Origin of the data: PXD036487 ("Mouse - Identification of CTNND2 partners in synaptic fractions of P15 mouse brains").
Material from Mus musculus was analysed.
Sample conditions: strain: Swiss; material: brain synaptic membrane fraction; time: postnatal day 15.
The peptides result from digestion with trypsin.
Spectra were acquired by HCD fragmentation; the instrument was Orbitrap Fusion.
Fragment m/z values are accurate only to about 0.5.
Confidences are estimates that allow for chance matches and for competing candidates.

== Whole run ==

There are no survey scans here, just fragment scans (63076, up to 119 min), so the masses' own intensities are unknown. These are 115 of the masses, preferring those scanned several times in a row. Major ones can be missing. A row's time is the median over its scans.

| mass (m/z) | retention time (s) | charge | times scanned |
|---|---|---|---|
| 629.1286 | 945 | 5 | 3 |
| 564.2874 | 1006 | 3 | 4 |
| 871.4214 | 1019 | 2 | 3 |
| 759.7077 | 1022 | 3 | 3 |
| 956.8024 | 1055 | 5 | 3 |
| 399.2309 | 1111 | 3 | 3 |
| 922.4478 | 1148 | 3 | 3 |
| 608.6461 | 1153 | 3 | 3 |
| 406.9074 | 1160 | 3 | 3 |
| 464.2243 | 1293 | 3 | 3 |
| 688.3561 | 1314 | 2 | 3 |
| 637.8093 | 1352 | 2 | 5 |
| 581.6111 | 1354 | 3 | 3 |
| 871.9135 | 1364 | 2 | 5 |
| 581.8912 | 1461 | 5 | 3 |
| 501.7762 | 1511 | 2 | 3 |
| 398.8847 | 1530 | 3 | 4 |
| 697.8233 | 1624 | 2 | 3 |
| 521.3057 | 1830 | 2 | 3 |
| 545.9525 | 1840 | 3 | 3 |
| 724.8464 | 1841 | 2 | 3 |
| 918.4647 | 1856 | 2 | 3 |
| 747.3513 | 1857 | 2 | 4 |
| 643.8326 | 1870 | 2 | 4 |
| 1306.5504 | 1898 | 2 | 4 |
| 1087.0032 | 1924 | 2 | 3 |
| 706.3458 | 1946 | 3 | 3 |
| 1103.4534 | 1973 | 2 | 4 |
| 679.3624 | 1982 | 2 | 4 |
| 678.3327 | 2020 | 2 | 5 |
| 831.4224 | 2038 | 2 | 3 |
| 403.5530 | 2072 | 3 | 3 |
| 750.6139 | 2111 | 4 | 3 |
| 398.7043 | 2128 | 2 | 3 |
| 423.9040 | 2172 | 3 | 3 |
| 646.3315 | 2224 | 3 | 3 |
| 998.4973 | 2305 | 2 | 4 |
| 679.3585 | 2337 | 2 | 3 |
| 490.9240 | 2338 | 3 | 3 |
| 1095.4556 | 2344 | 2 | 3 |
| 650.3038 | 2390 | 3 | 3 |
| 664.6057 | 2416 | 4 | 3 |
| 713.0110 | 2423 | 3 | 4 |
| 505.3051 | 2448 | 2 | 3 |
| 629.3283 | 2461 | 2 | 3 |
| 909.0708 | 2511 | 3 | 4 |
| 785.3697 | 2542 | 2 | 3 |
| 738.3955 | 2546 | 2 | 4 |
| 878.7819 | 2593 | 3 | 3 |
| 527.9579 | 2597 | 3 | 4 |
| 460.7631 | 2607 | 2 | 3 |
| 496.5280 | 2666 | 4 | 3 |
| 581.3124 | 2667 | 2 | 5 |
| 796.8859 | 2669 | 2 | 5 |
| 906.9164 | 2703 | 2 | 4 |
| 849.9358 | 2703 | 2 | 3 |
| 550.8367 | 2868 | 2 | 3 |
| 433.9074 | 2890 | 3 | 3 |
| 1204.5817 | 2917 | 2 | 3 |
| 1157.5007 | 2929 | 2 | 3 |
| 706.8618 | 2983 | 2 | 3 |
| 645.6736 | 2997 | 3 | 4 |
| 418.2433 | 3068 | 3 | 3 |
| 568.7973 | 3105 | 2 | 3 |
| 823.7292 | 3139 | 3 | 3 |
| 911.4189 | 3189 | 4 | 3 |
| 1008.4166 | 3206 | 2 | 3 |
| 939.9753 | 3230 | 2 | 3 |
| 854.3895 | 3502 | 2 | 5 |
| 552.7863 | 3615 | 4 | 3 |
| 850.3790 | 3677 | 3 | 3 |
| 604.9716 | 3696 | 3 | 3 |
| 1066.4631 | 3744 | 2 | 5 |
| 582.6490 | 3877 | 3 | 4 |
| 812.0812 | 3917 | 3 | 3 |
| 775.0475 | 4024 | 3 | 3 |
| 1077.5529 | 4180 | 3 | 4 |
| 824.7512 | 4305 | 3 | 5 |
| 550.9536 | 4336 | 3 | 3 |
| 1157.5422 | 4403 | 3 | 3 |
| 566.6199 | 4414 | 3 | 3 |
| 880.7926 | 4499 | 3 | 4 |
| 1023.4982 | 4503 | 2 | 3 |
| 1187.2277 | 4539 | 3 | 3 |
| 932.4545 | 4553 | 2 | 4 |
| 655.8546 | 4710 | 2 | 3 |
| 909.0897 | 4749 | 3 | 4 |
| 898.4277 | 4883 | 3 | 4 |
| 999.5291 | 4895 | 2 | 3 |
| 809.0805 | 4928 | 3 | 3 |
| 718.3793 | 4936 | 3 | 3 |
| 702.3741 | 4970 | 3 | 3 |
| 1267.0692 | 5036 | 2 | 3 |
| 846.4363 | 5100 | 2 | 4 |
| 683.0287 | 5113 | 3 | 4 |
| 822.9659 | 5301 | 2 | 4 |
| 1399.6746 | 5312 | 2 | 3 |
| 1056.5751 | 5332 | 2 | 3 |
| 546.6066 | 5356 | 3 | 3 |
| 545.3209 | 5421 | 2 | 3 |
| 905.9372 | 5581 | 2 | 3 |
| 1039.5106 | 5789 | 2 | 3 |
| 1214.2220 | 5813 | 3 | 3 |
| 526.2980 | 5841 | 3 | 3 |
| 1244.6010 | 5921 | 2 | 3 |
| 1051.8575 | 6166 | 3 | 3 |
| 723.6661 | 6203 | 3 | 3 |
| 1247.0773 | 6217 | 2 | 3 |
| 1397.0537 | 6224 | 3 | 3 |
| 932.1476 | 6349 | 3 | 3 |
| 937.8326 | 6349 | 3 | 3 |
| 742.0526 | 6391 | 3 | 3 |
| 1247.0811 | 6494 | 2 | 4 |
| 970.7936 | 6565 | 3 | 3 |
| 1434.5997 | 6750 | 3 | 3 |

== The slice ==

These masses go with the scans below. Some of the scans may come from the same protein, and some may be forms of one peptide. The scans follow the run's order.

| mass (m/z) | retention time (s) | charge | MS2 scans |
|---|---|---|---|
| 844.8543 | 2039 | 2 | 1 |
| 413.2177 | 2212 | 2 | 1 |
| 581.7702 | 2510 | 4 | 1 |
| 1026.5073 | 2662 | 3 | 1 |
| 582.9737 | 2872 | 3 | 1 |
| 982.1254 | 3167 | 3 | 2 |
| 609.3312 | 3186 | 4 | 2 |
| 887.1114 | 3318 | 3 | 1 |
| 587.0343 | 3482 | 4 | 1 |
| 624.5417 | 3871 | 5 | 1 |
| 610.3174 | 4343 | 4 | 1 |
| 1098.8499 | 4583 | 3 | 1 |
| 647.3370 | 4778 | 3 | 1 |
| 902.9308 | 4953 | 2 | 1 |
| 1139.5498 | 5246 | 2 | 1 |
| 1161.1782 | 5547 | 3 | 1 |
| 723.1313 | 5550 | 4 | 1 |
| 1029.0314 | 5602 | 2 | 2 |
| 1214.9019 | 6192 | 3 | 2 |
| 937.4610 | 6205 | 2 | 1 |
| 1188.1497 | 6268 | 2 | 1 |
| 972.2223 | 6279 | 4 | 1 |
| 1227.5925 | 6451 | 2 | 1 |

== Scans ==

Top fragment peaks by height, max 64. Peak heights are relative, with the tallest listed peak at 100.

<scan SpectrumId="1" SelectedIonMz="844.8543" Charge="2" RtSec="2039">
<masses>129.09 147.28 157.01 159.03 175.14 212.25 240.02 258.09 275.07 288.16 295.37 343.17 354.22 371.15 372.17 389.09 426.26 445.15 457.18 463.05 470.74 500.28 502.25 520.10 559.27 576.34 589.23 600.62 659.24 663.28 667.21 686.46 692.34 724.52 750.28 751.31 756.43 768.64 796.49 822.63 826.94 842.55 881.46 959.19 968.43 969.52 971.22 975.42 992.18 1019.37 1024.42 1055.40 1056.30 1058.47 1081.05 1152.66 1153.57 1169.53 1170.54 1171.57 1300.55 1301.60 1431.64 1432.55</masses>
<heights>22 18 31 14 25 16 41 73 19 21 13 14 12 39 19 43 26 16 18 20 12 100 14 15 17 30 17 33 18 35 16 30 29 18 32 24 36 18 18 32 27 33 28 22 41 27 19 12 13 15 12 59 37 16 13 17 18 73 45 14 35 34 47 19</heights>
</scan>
Interpretation: EQMMNSSMSSGSGSLR - 0.99
Labelled peaks: y1-H2O at 157.01; y1 at 175.14; b2-H2O at 240.02; b2 at 258.09; y2 at 288.16; b3-H2O at 371.15; b3 at 389.09; y5-NH3 or b4-H2O at 502.25; b4 at 520.10; y6-NH3 at 559.27; y6 at 576.34; y7 at 663.28; y8 at 750.28; y9 at 881.46; y10 at 968.43; y10 13C at 969.52; y11 at 1055.40; y11 13C at 1056.30; y12 at 1169.53; y12 13C at 1170.54; y13 at 1300.55; y13 13C at 1301.60; y14 at 1431.64; y14 13C at 1432.55

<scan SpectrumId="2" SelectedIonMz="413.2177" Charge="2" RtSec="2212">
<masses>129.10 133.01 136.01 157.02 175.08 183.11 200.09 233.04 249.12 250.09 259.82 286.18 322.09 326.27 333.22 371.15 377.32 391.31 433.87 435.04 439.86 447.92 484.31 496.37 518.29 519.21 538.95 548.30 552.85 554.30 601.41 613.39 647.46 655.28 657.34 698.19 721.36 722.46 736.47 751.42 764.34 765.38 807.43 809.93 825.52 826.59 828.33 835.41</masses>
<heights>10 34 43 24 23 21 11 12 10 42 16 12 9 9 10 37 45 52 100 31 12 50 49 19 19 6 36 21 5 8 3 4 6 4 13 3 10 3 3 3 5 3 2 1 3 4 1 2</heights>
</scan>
Interpretation: VATYLCR - 0.65
Labelled peaks: immonium Y at 136.01; y1-H2O at 157.02; y1 at 175.08; y3 at 391.31; b5 at 548.30; y4 at 554.30; y5 at 655.28

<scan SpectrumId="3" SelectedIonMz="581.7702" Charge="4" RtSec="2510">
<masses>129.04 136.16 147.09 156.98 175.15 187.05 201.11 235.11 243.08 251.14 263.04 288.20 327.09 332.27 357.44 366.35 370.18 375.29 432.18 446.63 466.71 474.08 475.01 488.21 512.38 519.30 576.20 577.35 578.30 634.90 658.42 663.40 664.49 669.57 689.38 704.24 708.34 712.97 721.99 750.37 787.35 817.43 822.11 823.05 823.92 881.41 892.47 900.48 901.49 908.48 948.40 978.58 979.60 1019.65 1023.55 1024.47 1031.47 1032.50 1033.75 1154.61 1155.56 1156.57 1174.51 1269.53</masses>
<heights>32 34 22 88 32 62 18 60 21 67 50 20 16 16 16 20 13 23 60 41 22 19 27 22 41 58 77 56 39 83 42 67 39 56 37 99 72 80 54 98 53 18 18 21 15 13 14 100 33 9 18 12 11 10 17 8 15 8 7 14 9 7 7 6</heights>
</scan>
Interpretation: IHDLREQMMNSSMSSGSGSLR via the M+1 peak - 0.99
Labelled peaks: y1 at 175.15; b2 at 251.14; y2 at 288.20; y7 2+ at 332.27; b3 at 366.35; y3 at 375.29; y4 at 432.18; b8 2+ at 512.38; y5 at 519.30; y6 at 576.20; b10 2+ at 634.90; y7 at 663.40; b12-H2O 2+ at 712.97; b12 2+ at 721.99; y8 at 750.37; b13 2+ at 787.35; b14-H2O 2+ at 822.11; y9 at 881.41; b7 at 892.47; b8 at 1023.55; b8 13C at 1024.47; b9 at 1154.61; b9 13C at 1155.56

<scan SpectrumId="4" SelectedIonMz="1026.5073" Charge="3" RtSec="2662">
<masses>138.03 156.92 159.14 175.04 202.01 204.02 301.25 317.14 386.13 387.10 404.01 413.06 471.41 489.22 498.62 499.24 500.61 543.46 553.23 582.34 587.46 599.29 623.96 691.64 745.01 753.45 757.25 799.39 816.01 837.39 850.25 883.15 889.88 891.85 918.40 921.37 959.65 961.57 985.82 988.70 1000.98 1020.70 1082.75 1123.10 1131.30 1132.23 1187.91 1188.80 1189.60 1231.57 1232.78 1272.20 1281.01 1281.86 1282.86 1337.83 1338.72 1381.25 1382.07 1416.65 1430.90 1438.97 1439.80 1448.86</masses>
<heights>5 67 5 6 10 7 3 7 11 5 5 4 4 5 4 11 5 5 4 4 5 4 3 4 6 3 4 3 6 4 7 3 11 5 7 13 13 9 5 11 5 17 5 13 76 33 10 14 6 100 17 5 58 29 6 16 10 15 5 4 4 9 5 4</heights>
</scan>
Interpretation: NSDSIVSLPQ(+0.98)SDRSSSSSQESLNRPLSAK - 0.25 / NSDSIVSLPQSDRSSSSSQ(+0.98)ESLNRPLSAK - 0.10
Labelled peaks for the leading candidate: b2 at 202.01; b3 at 317.14; b4-H2O at 386.13; b4 at 404.01; a5 at 489.22; b5-H2O at 499.24; b6-NH3 at 599.29; b8-NH3 at 799.39; b18 2+ at 918.40; y26 3+ at 921.37; y27 3+ at 959.65; y28 3+ at 988.70; prec-H2O 3+ at 1020.70; y21 2+ at 1131.30; y22 2+ at 1187.91; y23 2+ at 1231.57; y24-H2O 2+ at 1272.20; y24 2+ at 1281.01; y25 2+ at 1337.83; y26 2+ at 1381.25; y13 at 1416.65; b27 2+ at 1430.90; y27 2+ at 1438.97

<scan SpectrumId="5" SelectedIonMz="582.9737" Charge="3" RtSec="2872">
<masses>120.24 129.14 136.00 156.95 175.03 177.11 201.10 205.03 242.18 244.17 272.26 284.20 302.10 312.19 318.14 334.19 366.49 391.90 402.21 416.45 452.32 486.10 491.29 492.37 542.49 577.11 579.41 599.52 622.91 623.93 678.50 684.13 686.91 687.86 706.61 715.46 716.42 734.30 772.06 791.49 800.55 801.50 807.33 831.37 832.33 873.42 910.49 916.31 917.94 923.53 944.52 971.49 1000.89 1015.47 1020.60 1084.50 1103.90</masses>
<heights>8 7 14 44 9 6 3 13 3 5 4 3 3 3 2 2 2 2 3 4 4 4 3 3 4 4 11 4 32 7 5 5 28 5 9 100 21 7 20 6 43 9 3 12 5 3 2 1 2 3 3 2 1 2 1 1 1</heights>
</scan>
Interpretation: FGLGQSGRIPGSVNAMR - 0.99
Labelled peaks: y1-H2O at 156.95; y1 at 175.03; a2 at 177.11; b2 at 205.03; b3 at 318.14; b8 2+ at 402.21; y8 2+ at 416.45; b5-NH3 at 486.10; y4 at 491.29; prec-H2O 3+ at 577.11; y11 2+ or b12 2+ at 579.41; y12 2+ at 622.91; y13 2+ at 686.91; y14-H2O 2+ at 706.61; y14 2+ at 715.46; y7 at 734.30; y15 2+ at 772.06; y16 2+ at 800.55; y8 at 831.37; y8 13C at 832.33; y9 at 944.52

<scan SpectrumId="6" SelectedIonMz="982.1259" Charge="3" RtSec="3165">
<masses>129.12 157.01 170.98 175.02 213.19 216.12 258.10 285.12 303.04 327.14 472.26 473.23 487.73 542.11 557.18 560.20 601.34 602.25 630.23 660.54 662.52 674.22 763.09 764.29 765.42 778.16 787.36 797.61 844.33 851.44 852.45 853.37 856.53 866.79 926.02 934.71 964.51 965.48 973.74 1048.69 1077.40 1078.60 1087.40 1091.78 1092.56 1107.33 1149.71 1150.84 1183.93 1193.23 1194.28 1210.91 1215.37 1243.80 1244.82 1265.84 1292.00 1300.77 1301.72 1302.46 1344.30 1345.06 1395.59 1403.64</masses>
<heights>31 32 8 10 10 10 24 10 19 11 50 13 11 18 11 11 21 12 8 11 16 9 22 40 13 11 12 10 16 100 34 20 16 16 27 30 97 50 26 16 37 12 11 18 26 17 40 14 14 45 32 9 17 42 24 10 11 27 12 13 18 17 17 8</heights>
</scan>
Interpretation: GVTSNTSDSESSSKGQEDAILSYEPVTR - 0.99
Labelled peaks: a2 at 129.12; b2 at 157.01; y1 at 175.02; b3 at 258.10; b4-H2O at 327.14; y4 at 472.26; y4 13C at 473.23; b6 at 560.20; y5 at 601.34; b7-NH3 at 630.23; y6 at 764.29; y6 13C at 765.42; y7 at 851.44; y7 13C at 852.45; b19 2+ at 934.71; y8 at 964.51; y8 13C at 965.48; y19 2+ at 1048.69; y9 at 1077.40; y21 2+ at 1149.71; y22 2+ at 1193.23; y23 2+ at 1243.80; y24 2+ at 1300.77; y25 2+ at 1344.30

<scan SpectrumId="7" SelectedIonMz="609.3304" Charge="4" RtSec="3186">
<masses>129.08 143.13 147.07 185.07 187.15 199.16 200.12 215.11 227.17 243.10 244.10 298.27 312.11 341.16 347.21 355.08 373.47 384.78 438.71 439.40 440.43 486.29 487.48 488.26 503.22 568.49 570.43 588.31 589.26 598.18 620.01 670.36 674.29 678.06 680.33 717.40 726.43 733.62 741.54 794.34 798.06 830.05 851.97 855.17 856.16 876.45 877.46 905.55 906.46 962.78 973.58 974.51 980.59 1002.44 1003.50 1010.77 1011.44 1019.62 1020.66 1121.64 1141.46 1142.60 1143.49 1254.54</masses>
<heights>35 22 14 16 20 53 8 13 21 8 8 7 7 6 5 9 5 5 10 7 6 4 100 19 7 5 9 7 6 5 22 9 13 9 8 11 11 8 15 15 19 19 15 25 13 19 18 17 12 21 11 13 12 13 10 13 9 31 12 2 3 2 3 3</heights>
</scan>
Interpretation: LLAVNNTNLQDVRHEEAVASLK - 0.99
Labelled peaks: y1-H2O at 129.08; y1 at 147.07; a2 at 199.16; b2 at 227.17; y2-NH3 at 243.10; b3 at 298.27; y3 at 347.21; y6 at 588.31; y11 2+ at 620.01; y18 3+ at 680.33; y7 at 717.40; b7 or b13 2+ at 726.43; y13 2+ at 741.54; y14 2+ at 798.06; y15 2+ at 855.17; y16 2+ at 905.55; y17 2+ at 962.78; y18 2+ at 1019.62; y10-H2O at 1121.64

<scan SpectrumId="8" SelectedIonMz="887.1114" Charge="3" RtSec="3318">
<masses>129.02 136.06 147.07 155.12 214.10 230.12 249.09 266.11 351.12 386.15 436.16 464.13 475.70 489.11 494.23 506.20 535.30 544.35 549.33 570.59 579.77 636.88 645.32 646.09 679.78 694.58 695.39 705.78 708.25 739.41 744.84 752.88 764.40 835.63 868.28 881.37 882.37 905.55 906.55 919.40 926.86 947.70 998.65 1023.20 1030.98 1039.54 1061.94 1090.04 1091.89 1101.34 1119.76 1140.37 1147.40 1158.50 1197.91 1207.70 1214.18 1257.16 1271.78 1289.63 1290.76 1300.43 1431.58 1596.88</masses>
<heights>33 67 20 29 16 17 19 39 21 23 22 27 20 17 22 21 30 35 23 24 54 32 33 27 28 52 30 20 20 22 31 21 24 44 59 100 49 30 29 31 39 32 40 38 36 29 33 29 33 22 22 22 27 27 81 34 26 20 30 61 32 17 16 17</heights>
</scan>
Interpretation: HQTLGQTGTYALVGSNHSLTEICTK - 0.99
Labelled peaks: y1-H2O at 129.02; immonium Y at 136.06; y1 at 147.07; y2-H2O at 230.12; b2-NH3 at 249.09; b2 at 266.11; y3 at 351.12; y4 at 464.13; b10 2+ at 544.35; b11 2+ or y16 3+ at 579.77; y12 2+ at 645.32; y6 or y13 2+ at 694.58; b14-H2O 2+ or b14-NH3 2+ at 705.78; y16 2+ at 868.28; prec-H2O 3+ at 881.37; y17 2+ at 919.40; b18 2+ at 926.86; y18 2+ at 947.70; y20 2+ at 1061.94; y22 2+ at 1147.40; b11 at 1158.50; y23 2+ at 1197.91; b24 2+ at 1257.16; b12 at 1271.78; y12 at 1289.63; y12 13C at 1290.76

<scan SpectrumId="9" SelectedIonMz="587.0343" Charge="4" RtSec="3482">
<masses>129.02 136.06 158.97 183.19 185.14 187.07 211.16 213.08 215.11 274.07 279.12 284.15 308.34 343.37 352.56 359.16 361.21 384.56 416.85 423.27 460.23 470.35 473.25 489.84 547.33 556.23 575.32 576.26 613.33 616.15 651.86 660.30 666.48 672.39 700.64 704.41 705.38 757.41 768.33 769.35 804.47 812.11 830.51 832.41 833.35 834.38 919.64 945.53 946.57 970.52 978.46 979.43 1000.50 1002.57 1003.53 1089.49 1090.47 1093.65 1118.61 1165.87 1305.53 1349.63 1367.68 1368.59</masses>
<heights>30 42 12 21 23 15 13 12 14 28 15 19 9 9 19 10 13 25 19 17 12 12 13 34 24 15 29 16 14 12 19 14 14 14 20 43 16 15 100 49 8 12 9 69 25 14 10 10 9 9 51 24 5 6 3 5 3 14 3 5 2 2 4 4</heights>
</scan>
Interpretation: DGRFVEQLGSYDPLPNSHGEK - 0.99
Labelled peaks: y1-H2O at 129.02; immonium Y at 136.06; y5 2+ or b5-H2O 2+ at 279.12; b7 2+ at 416.85; y4 at 470.35; b8 2+ at 473.25; y9 2+ at 489.84; y10 2+ or a5 at 547.33; b5 at 575.32; y12 2+ at 672.39; b6 at 704.41; b6 13C at 705.38; y14 2+ at 757.41; y7 at 768.33; y7 13C at 769.35; b7 at 832.41; b7 13C at 833.35; b8 at 945.53; y9 at 978.46; y9 13C at 979.43; b9 at 1002.57; b9 13C at 1003.53; b10 at 1089.49; b10 13C at 1090.47; y10 at 1093.65; b12-H2O at 1349.63; b12 at 1367.68; b12 13C at 1368.59

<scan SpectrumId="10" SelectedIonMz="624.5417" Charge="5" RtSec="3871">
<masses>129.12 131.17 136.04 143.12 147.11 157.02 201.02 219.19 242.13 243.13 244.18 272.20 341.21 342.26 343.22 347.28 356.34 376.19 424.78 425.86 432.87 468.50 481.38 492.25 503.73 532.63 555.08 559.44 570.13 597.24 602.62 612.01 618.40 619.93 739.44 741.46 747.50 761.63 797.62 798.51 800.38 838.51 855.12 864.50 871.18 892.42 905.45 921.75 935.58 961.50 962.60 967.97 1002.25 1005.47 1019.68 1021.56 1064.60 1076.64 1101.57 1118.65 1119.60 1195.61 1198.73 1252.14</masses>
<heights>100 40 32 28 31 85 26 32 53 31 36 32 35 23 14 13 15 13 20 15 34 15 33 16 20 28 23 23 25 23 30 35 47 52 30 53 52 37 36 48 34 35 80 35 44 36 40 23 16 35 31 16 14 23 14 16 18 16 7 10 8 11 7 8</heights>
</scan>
Interpretation: LQIGDRLLAVNNTNLQDVRHEEAVASLK via the M+2 peak - 0.95
Labelled peaks: y1-H2O at 129.12; y1 at 147.11; b2 at 242.13; y3 at 347.28; y9 2+ at 492.25; y14 3+ at 532.63; b11 2+ at 597.24; y13 2+ at 741.46; y15 2+ at 855.12; y23 3+ at 864.50; y16 2+ at 905.45; y25 3+ at 921.75; y27 3+ at 1002.25; y18 2+ at 1019.68

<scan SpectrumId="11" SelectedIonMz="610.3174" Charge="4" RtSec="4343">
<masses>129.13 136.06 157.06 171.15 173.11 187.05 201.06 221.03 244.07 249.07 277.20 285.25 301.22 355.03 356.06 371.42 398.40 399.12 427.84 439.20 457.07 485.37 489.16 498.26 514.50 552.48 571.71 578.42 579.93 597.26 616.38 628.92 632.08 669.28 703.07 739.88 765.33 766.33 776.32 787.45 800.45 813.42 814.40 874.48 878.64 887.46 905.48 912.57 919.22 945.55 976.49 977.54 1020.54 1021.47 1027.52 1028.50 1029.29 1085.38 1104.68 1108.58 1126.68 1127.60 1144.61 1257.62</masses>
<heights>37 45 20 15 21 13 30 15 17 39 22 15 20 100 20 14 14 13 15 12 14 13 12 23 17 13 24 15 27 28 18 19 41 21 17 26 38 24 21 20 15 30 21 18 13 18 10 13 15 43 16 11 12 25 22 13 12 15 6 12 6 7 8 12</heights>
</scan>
Interpretation: LGVNDCVLRVNEVDVSEVVHSR - 0.99
Labelled peaks: b3 2+ at 136.06; y1-H2O at 157.06; b2 at 171.15; y3 at 399.12; y4 at 498.26; y9 2+ at 514.50; y5 at 597.26; y7 at 813.42; y8 or b17-H2O 2+ at 912.57; y16 2+ at 919.22; b19 2+ at 1020.54; y9 at 1027.52; y9 13C at 1028.50; y10-H2O at 1108.58; y10 at 1126.68

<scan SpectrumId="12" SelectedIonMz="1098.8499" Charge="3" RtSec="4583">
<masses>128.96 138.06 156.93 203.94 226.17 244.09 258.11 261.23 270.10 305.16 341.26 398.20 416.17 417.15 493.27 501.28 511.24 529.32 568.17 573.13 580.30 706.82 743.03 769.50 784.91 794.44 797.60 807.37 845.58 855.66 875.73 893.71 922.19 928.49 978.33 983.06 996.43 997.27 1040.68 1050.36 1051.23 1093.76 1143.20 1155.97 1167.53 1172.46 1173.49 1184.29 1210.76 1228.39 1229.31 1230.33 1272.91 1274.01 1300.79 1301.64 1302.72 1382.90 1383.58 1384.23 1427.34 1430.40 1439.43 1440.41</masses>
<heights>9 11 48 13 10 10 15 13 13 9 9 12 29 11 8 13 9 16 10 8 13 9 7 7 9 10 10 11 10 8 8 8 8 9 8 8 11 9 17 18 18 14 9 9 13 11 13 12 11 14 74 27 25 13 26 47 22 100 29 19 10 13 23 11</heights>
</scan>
Interpretation: ASEQIYGSPSSSPYECLRQSCTILISTMNK via the M+1 peak - 0.98
Labelled peaks: y2-NH3 at 244.09; y2 at 261.23; b3-H2O at 270.10; b4-H2O at 398.20; b4 at 416.17; b4 13C at 417.15; y4 at 493.27; a5 at 501.28; b5 at 529.32; y5 at 580.30; b18 2+ at 978.33; y11 at 1210.76; y22 2+ at 1229.31; y25 2+ at 1382.90

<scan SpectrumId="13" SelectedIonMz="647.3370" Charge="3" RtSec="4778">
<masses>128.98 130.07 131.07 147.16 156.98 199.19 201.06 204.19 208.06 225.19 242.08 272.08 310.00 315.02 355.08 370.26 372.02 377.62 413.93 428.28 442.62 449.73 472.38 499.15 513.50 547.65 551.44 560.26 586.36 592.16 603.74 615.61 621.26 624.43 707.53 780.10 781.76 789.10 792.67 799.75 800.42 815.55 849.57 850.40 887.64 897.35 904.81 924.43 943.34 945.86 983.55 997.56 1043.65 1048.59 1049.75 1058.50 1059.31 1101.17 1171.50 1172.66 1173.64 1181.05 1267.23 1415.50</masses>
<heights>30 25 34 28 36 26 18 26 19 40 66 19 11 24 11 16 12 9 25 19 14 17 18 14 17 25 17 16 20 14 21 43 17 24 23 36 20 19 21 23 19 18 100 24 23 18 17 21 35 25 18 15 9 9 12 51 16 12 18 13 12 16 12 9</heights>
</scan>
Interpretation: LQVGQELIDYFSDRQK via the M+1 peak - 0.99
Labelled peaks: y1-H2O at 128.98; y1 at 147.16; b2-NH3 at 225.19; b2 at 242.08; b9 2+ at 499.15; y9 2+ at 586.36; y11 2+ at 707.53; y6 at 780.10; y13 2+ at 799.75; y14 2+ at 849.57; b15 2+ at 897.35; y7 at 943.34; y8 at 1058.50; y8 13C at 1059.31; y9 at 1171.50; y9 13C at 1172.66

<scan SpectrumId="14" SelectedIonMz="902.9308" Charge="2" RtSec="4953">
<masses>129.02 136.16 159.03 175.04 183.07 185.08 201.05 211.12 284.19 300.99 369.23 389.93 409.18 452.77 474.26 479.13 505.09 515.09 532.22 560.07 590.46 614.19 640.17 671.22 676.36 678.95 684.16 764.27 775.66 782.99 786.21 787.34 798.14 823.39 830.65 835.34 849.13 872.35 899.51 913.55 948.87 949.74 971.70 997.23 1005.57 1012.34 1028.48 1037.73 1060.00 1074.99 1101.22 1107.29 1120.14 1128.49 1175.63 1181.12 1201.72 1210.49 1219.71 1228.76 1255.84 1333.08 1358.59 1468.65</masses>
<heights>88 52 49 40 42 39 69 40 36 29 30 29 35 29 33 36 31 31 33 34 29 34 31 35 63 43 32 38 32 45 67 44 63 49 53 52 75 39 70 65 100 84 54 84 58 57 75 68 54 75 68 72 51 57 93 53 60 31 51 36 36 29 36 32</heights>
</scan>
Interpretation: no peptide assigned

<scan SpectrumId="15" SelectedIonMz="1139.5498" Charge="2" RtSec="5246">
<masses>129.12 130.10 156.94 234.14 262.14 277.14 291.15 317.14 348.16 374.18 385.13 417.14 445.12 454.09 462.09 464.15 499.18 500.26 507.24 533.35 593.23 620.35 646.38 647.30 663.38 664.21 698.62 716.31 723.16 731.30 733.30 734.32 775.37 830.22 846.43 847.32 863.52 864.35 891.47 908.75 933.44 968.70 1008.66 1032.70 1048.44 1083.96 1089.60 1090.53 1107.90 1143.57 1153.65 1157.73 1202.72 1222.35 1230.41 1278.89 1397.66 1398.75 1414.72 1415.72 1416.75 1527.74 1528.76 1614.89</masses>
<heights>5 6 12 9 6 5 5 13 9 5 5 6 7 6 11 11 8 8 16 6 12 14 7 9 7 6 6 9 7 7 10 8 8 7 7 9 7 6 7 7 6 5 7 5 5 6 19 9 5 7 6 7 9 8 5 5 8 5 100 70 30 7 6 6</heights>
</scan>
Interpretation: MANFEASLPDINNLQISEGSK - 0.99
Labelled peaks: y1-H2O at 129.12; y1-NH3 at 130.10; y2 at 234.14; y3 at 291.15; b3 at 317.14; b4 at 464.15; y5 at 507.24; b5 at 593.23; y6 at 620.35; b6-H2O at 646.38; b6-NH3 at 647.30; y7-NH3 at 731.30; b7-H2O at 733.30; b8-H2O at 846.43; b8-NH3 at 847.32; a9 at 933.44; a10 at 1048.44; y10 at 1089.60; y10 13C at 1090.53; y11 at 1202.72; y13-NH3 at 1397.66; y13-NH3 13C at 1398.75; y13 at 1414.72; y13 13C at 1415.72; y14 at 1527.74; y14 13C at 1528.76; y15 at 1614.89

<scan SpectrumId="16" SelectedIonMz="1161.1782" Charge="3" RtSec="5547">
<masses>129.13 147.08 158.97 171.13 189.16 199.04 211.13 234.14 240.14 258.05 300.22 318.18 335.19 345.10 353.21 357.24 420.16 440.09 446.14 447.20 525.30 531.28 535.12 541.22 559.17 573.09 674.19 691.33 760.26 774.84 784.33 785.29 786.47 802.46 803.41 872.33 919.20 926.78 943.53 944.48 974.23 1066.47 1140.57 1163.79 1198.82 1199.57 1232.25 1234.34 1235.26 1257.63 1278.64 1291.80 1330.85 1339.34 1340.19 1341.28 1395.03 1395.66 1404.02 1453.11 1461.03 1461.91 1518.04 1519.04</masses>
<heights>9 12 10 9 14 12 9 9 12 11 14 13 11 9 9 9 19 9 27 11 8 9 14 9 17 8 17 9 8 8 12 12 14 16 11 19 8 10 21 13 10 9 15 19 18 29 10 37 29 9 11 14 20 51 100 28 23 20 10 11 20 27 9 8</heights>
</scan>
Interpretation: TSEQLDQPIAACCFNHNGNIFAYASSYDWSK via the M+1 peak - 0.98
Labelled peaks: y1-H2O at 129.13; y1 at 147.08; immonium W at 158.97; b2-H2O at 171.13; b2 at 189.16; y2 at 234.14; b3 at 318.18; y3 at 420.16; b4 at 446.14; b4 13C at 447.20; y4 at 535.12; b5-H2O at 541.22; b5 at 559.17; b6 at 674.19; b7-H2O at 784.33; b7 or b15-H2O 2+ at 802.46; y7 at 872.33; y8 at 943.53; y8 13C at 944.48; b10-NH3 at 1066.47; y20 2+ at 1163.79; y21 2+ at 1199.57; b12 at 1257.63; y23 2+ at 1291.80; y24 2+ at 1340.19; y25 2+ at 1404.02; y26 2+ at 1461.91; y27 2+ at 1518.04

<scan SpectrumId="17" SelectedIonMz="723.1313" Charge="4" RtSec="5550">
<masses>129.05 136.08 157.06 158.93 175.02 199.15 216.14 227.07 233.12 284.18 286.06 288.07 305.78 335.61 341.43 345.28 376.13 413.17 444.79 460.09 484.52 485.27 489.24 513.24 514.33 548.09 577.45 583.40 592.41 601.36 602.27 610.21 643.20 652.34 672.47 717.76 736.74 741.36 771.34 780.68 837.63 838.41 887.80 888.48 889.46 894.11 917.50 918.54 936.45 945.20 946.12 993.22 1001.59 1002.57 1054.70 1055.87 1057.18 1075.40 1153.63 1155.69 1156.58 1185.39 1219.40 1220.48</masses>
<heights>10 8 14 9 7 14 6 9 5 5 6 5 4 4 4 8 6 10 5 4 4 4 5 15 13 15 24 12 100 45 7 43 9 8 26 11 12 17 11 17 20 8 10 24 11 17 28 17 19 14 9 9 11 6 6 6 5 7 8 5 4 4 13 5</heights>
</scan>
Interpretation: KDGLVPMFINTNSGLFTHPGVFTLGAR - 0.99
Labelled peaks: y1-H2O at 157.06; y1 at 175.02; a2 at 216.14; b2-NH3 at 227.07; b3-NH3 at 284.18; y3-NH3 at 286.06; b6 2+ at 305.78; b8 2+ at 444.79; a5 at 485.27; b5 at 513.24; y17 3+ or b6-H2O at 592.41; b6 at 610.21; y14 2+ or b21-H2O 3+ at 736.74; b7 at 741.36; y15 2+ at 780.68; y16 2+ at 837.63; y17 2+ at 887.80; b8 at 888.48; b8 13C at 889.46; y9 at 917.50; y18-NH3 2+ or y18-H2O 2+ at 936.45; y18 2+ at 945.20; b9 or y19 2+ at 1001.59; y10 at 1054.70; y11 at 1155.69; y11 13C at 1156.58

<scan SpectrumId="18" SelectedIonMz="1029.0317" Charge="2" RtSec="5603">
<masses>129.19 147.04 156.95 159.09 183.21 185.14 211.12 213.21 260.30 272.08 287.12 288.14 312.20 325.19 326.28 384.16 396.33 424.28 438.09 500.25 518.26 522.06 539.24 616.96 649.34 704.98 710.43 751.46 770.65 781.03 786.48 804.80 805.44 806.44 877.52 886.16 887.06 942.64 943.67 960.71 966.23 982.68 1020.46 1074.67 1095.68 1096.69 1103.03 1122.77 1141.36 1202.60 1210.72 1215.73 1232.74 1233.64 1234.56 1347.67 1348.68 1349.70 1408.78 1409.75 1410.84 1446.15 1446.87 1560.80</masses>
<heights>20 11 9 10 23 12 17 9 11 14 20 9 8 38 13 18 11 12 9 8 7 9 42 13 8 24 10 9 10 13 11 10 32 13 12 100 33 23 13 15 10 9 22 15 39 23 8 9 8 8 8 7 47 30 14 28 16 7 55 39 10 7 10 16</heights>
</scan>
Interpretation: (+42.01)-MLPINVDPDSKPGEYVLK - 0.99
Labelled peaks: y1 at 147.04; y2 at 260.30; b2 at 287.12; b3 at 384.16; y11 2+ at 616.96; b6 at 710.43; y14 2+ at 781.03; y7 at 805.44; y7 13C at 806.44; y16 2+ at 886.16; y17 2+ at 942.64; y11-NH3 at 1215.73; y11 at 1232.74; y11 13C at 1233.64; y12 at 1347.67; y12 13C at 1348.68; b12 at 1349.70; y13 at 1446.87; y14 at 1560.80

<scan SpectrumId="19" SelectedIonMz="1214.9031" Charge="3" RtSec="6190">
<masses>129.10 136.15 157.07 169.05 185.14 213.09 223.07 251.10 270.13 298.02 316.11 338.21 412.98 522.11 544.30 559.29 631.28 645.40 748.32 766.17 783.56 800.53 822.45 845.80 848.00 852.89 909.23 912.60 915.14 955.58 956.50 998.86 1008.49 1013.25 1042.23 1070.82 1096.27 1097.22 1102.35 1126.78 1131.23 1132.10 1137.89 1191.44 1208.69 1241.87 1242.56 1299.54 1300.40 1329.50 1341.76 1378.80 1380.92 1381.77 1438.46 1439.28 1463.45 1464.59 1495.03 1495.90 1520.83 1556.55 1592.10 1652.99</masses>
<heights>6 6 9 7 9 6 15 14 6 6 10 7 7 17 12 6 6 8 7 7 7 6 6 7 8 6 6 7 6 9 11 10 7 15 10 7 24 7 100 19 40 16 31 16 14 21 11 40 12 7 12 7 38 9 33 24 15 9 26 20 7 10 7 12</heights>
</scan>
Interpretation: SYSPSMLDYDTENLNSEEIYSSLRGVTEAIEK via the M+2 peak - 0.85 / SYSPSMLDYDTENLN(+0.98)SEEIYSSLRGVTEAIEK via the M+1 peak - 0.05 / SYSPSMLDYDTEN(+0.98)LNSEEIYSSLRGVTEAIEK via the M+1 peak - 0.05
Labelled peaks for the leading candidate: y1-H2O at 129.10; immonium Y at 136.15; a2 at 223.07; b2 at 251.10; b3 at 338.21; b5 at 522.11; y12 2+ at 645.40; b7-H2O at 748.32; b7 at 766.17; y14 2+ at 783.56; y15 2+ at 848.00; y16 2+ at 912.60; y18 2+ at 1013.25; y29 3+ at 1102.35; y20 2+ at 1126.78; y30 3+ at 1131.23; y21 2+ at 1191.44; y22 2+ at 1241.87; b11-H2O at 1242.56; y23 2+ at 1299.54; y24 2+ at 1380.92; y25 2+ at 1438.46; y26 2+ at 1495.03

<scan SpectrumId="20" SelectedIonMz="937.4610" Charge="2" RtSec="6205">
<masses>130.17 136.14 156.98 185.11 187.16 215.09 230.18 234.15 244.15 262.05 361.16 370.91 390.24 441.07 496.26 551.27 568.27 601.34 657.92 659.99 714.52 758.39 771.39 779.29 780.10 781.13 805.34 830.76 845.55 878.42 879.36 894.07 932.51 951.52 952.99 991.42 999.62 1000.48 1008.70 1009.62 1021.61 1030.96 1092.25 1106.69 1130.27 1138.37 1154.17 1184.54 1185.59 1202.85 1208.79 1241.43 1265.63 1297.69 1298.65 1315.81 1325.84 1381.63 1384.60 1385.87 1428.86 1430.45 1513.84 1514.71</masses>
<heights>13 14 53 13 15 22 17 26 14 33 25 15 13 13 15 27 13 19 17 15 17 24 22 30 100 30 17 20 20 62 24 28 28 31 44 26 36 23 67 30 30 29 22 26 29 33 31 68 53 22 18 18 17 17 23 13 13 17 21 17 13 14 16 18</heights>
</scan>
Interpretation: NFVESLYDTTLELSSR - 0.90
Labelled peaks: immonium Y at 136.14; y1-H2O at 156.98; a2 at 234.15; y2-H2O or b2-H2O at 244.15; b2 or y2 at 262.05; b3 at 361.16; y7 at 805.34; y9 at 1021.61; y10 at 1184.54; y10 13C at 1185.59; b11-H2O at 1265.63; y11 at 1297.69; y12 at 1384.60; y13 at 1513.84; y13 13C at 1514.71

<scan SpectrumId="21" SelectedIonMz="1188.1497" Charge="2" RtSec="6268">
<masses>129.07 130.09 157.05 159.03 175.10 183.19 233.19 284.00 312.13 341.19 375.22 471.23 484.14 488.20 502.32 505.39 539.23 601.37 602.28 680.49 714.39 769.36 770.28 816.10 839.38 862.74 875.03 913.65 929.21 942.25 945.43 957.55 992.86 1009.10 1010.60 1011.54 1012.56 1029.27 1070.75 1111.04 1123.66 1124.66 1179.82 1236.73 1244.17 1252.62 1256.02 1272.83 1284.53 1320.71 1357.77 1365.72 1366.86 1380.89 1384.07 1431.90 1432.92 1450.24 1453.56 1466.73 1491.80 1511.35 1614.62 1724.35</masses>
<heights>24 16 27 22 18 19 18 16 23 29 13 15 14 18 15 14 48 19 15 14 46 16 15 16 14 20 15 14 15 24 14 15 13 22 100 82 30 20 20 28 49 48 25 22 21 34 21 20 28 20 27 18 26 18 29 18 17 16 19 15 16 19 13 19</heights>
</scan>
Interpretation: (-17.03)-QSGPGELPDKFIIPGSPAIISIR - 0.99
Labelled peaks: y1-H2O at 157.05; y1 at 175.10; y3 at 375.22; y4-NH3 at 471.23; y4 at 488.20; b6 at 539.23; y5 at 601.37; y7 at 769.36; y16 2+ at 862.74; y9 at 913.65; y10 at 1010.60; y10 13C at 1011.54; y11 at 1123.66; y12 at 1236.73; b12 at 1252.62; b13 at 1365.72; y13-NH3 at 1366.86; a15 at 1491.80

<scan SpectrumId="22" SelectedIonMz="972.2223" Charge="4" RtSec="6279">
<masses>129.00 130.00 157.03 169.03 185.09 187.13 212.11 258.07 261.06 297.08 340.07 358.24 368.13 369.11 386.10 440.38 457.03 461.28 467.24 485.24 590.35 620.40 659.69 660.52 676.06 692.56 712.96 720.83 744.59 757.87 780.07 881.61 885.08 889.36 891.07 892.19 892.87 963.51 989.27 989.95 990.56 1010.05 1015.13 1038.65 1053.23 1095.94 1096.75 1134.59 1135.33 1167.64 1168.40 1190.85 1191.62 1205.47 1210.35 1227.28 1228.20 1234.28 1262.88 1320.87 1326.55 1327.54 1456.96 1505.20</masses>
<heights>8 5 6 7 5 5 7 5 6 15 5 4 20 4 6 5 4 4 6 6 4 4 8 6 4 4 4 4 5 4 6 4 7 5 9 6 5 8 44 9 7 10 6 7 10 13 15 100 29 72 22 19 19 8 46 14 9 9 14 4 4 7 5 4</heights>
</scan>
Interpretation: EGAGAVDEEDFIKAFDDVPVVQIYSSRDLEESINK via the M+1 peak - 0.99
Labelled peaks: y1-H2O at 129.00; b2-H2O at 169.03; b2 at 187.13; b3 at 258.07; y2 at 261.06; b4-H2O at 297.08; b5-H2O at 368.13; b5-H2O 13C at 369.11; b5 at 386.10; y4 at 461.28; b6-H2O at 467.24; b6 at 485.24; y5 at 590.35; y17 3+ at 659.69; y12 2+ at 720.83; y15 2+ at 891.07; y17 2+ at 989.27; y26 3+ at 1010.05; y18 2+ at 1038.65; b20 2+ at 1053.23; y19 2+ or y28 3+ at 1095.94; y29 3+ at 1134.59; y30 3+ at 1167.64; y10 or y31 3+ at 1190.85; y32 3+ at 1210.35; y21 2+ at 1227.28; y22 2+ at 1262.88; y23 2+ at 1326.55; y25 2+ at 1456.96

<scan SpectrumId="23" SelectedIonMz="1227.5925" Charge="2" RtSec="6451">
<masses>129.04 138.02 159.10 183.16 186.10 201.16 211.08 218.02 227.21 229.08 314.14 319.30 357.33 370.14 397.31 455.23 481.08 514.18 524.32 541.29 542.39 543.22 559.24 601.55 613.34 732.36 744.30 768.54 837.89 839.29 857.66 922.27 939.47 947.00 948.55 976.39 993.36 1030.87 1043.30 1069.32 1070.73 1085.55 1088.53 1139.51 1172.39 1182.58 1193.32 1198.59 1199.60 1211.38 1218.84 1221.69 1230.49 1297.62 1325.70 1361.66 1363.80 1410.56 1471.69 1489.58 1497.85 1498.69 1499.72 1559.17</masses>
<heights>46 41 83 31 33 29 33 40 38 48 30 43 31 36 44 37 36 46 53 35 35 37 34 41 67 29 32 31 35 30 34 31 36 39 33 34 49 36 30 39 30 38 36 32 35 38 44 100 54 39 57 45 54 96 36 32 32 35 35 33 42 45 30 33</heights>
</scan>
Interpretation: GNGWGSPEATSLVLNNLMYMTAK - 0.99
Labelled peaks: immonium W at 159.10; a3 or y2-NH3 at 201.16; b3-H2O at 211.08; y2 at 218.02; b3 at 229.08; y3 at 319.30; b6 at 559.24; y5 at 613.34; y6 at 744.30; b9-NH3 at 839.29; y17 2+ at 948.55; y9 at 1085.55; b12-H2O at 1139.51; y10 at 1198.59; y10 13C at 1199.60; prec-H2O 2+ at 1218.84; y11 at 1297.62; y13 at 1497.85; y13 13C at 1498.69

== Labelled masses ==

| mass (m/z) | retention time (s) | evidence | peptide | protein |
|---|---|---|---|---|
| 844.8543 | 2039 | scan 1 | EQMMNSSMSSGSGSLR | Dlg3 |
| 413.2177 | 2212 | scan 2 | VATYLCR (uncertain) | Fry, if the peptide is right |
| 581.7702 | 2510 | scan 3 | IHDLREQMMNSSMSSGSGSLR via the M+1 peak | Dlg3 |
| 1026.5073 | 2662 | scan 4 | NSDSIVSLPQ(+0.98)SDRSSSSSQESLNRPLSAK (only a guess) | Clasp1, if the peptide is right |
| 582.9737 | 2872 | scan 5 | FGLGQSGRIPGSVNAMR | Clasp1 |
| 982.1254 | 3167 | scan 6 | GVTSNTSDSESSSKGQEDAILSYEPVTR | Dlg3 |
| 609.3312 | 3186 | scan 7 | LLAVNNTNLQDVRHEEAVASLK | Dlg3 |
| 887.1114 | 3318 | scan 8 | HQTLGQTGTYALVGSNHSLTEICTK | Fry |
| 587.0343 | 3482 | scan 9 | DGRFVEQLGSYDPLPNSHGEK | Mrps16 |
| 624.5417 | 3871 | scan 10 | LQIGDRLLAVNNTNLQDVRHEEAVASLK via the M+2 peak | Dlg3 |
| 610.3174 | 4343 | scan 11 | LGVNDCVLRVNEVDVSEVVHSR | Dlg3 |
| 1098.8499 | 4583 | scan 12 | ASEQIYGSPSSSPYECLRQSCTILISTMNK via the M+1 peak | Dctn1 |
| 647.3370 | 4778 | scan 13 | LQVGQELIDYFSDRQK via the M+1 peak | Clasp1 |
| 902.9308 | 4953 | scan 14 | no label | - |
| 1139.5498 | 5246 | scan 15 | MANFEASLPDINNLQISEGSK | Fry |
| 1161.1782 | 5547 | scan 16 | TSEQLDQPIAACCFNHNGNIFAYASSYDWSK via the M+1 peak | Rae1 |
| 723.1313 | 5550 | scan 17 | KDGLVPMFINTNSGLFTHPGVFTLGAR | Man1b1 |
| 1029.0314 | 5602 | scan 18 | (+42.01)-MLPINVDPDSKPGEYVLK | Fry |
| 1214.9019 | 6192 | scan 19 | SYSPSMLDYDTENLNSEEIYSSLRGVTEAIEK via the M+2 peak | Clasp1 |
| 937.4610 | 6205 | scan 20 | NFVESLYDTTLELSSR | Fry |
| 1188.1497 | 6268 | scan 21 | (-17.03)-QSGPGELPDKFIIPGSPAIISIR | Pcdhac2 (or a close relative) |
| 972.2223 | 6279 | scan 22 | EGAGAVDEEDFIKAFDDVPVVQIYSSRDLEESINK via the M+1 peak | Clasp1 |
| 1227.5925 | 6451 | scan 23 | GNGWGSPEATSLVLNNLMYMTAK | Fry |

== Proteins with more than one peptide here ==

- Scans 1, 3, 6, 7, 10 and 11: 6 peptides of Disks large homolog 3 (Dlg3, P70175). These scans cover residues 195-216, 290-317, 495-515 and 626-653 of its 849 residues.
- Scans 5, 13, 19 and 22: 4 peptides of CLIP-associating protein 1 (Clasp1, Q80TV8). These scans cover residues 21-36, 292-326, 773-789 and 1157-1188 of its 1535 residues. Scan 4 may belong here too.
- Scans 8, 15, 18, 20 and 23: 5 peptides of Protein furry homolog (Fry, E9Q8I9). These scans cover residues 51-68, 339-354, 1403-1425, 2580-2600 and 2961-2985 of its 3020 residues. Scan 2 may belong here too.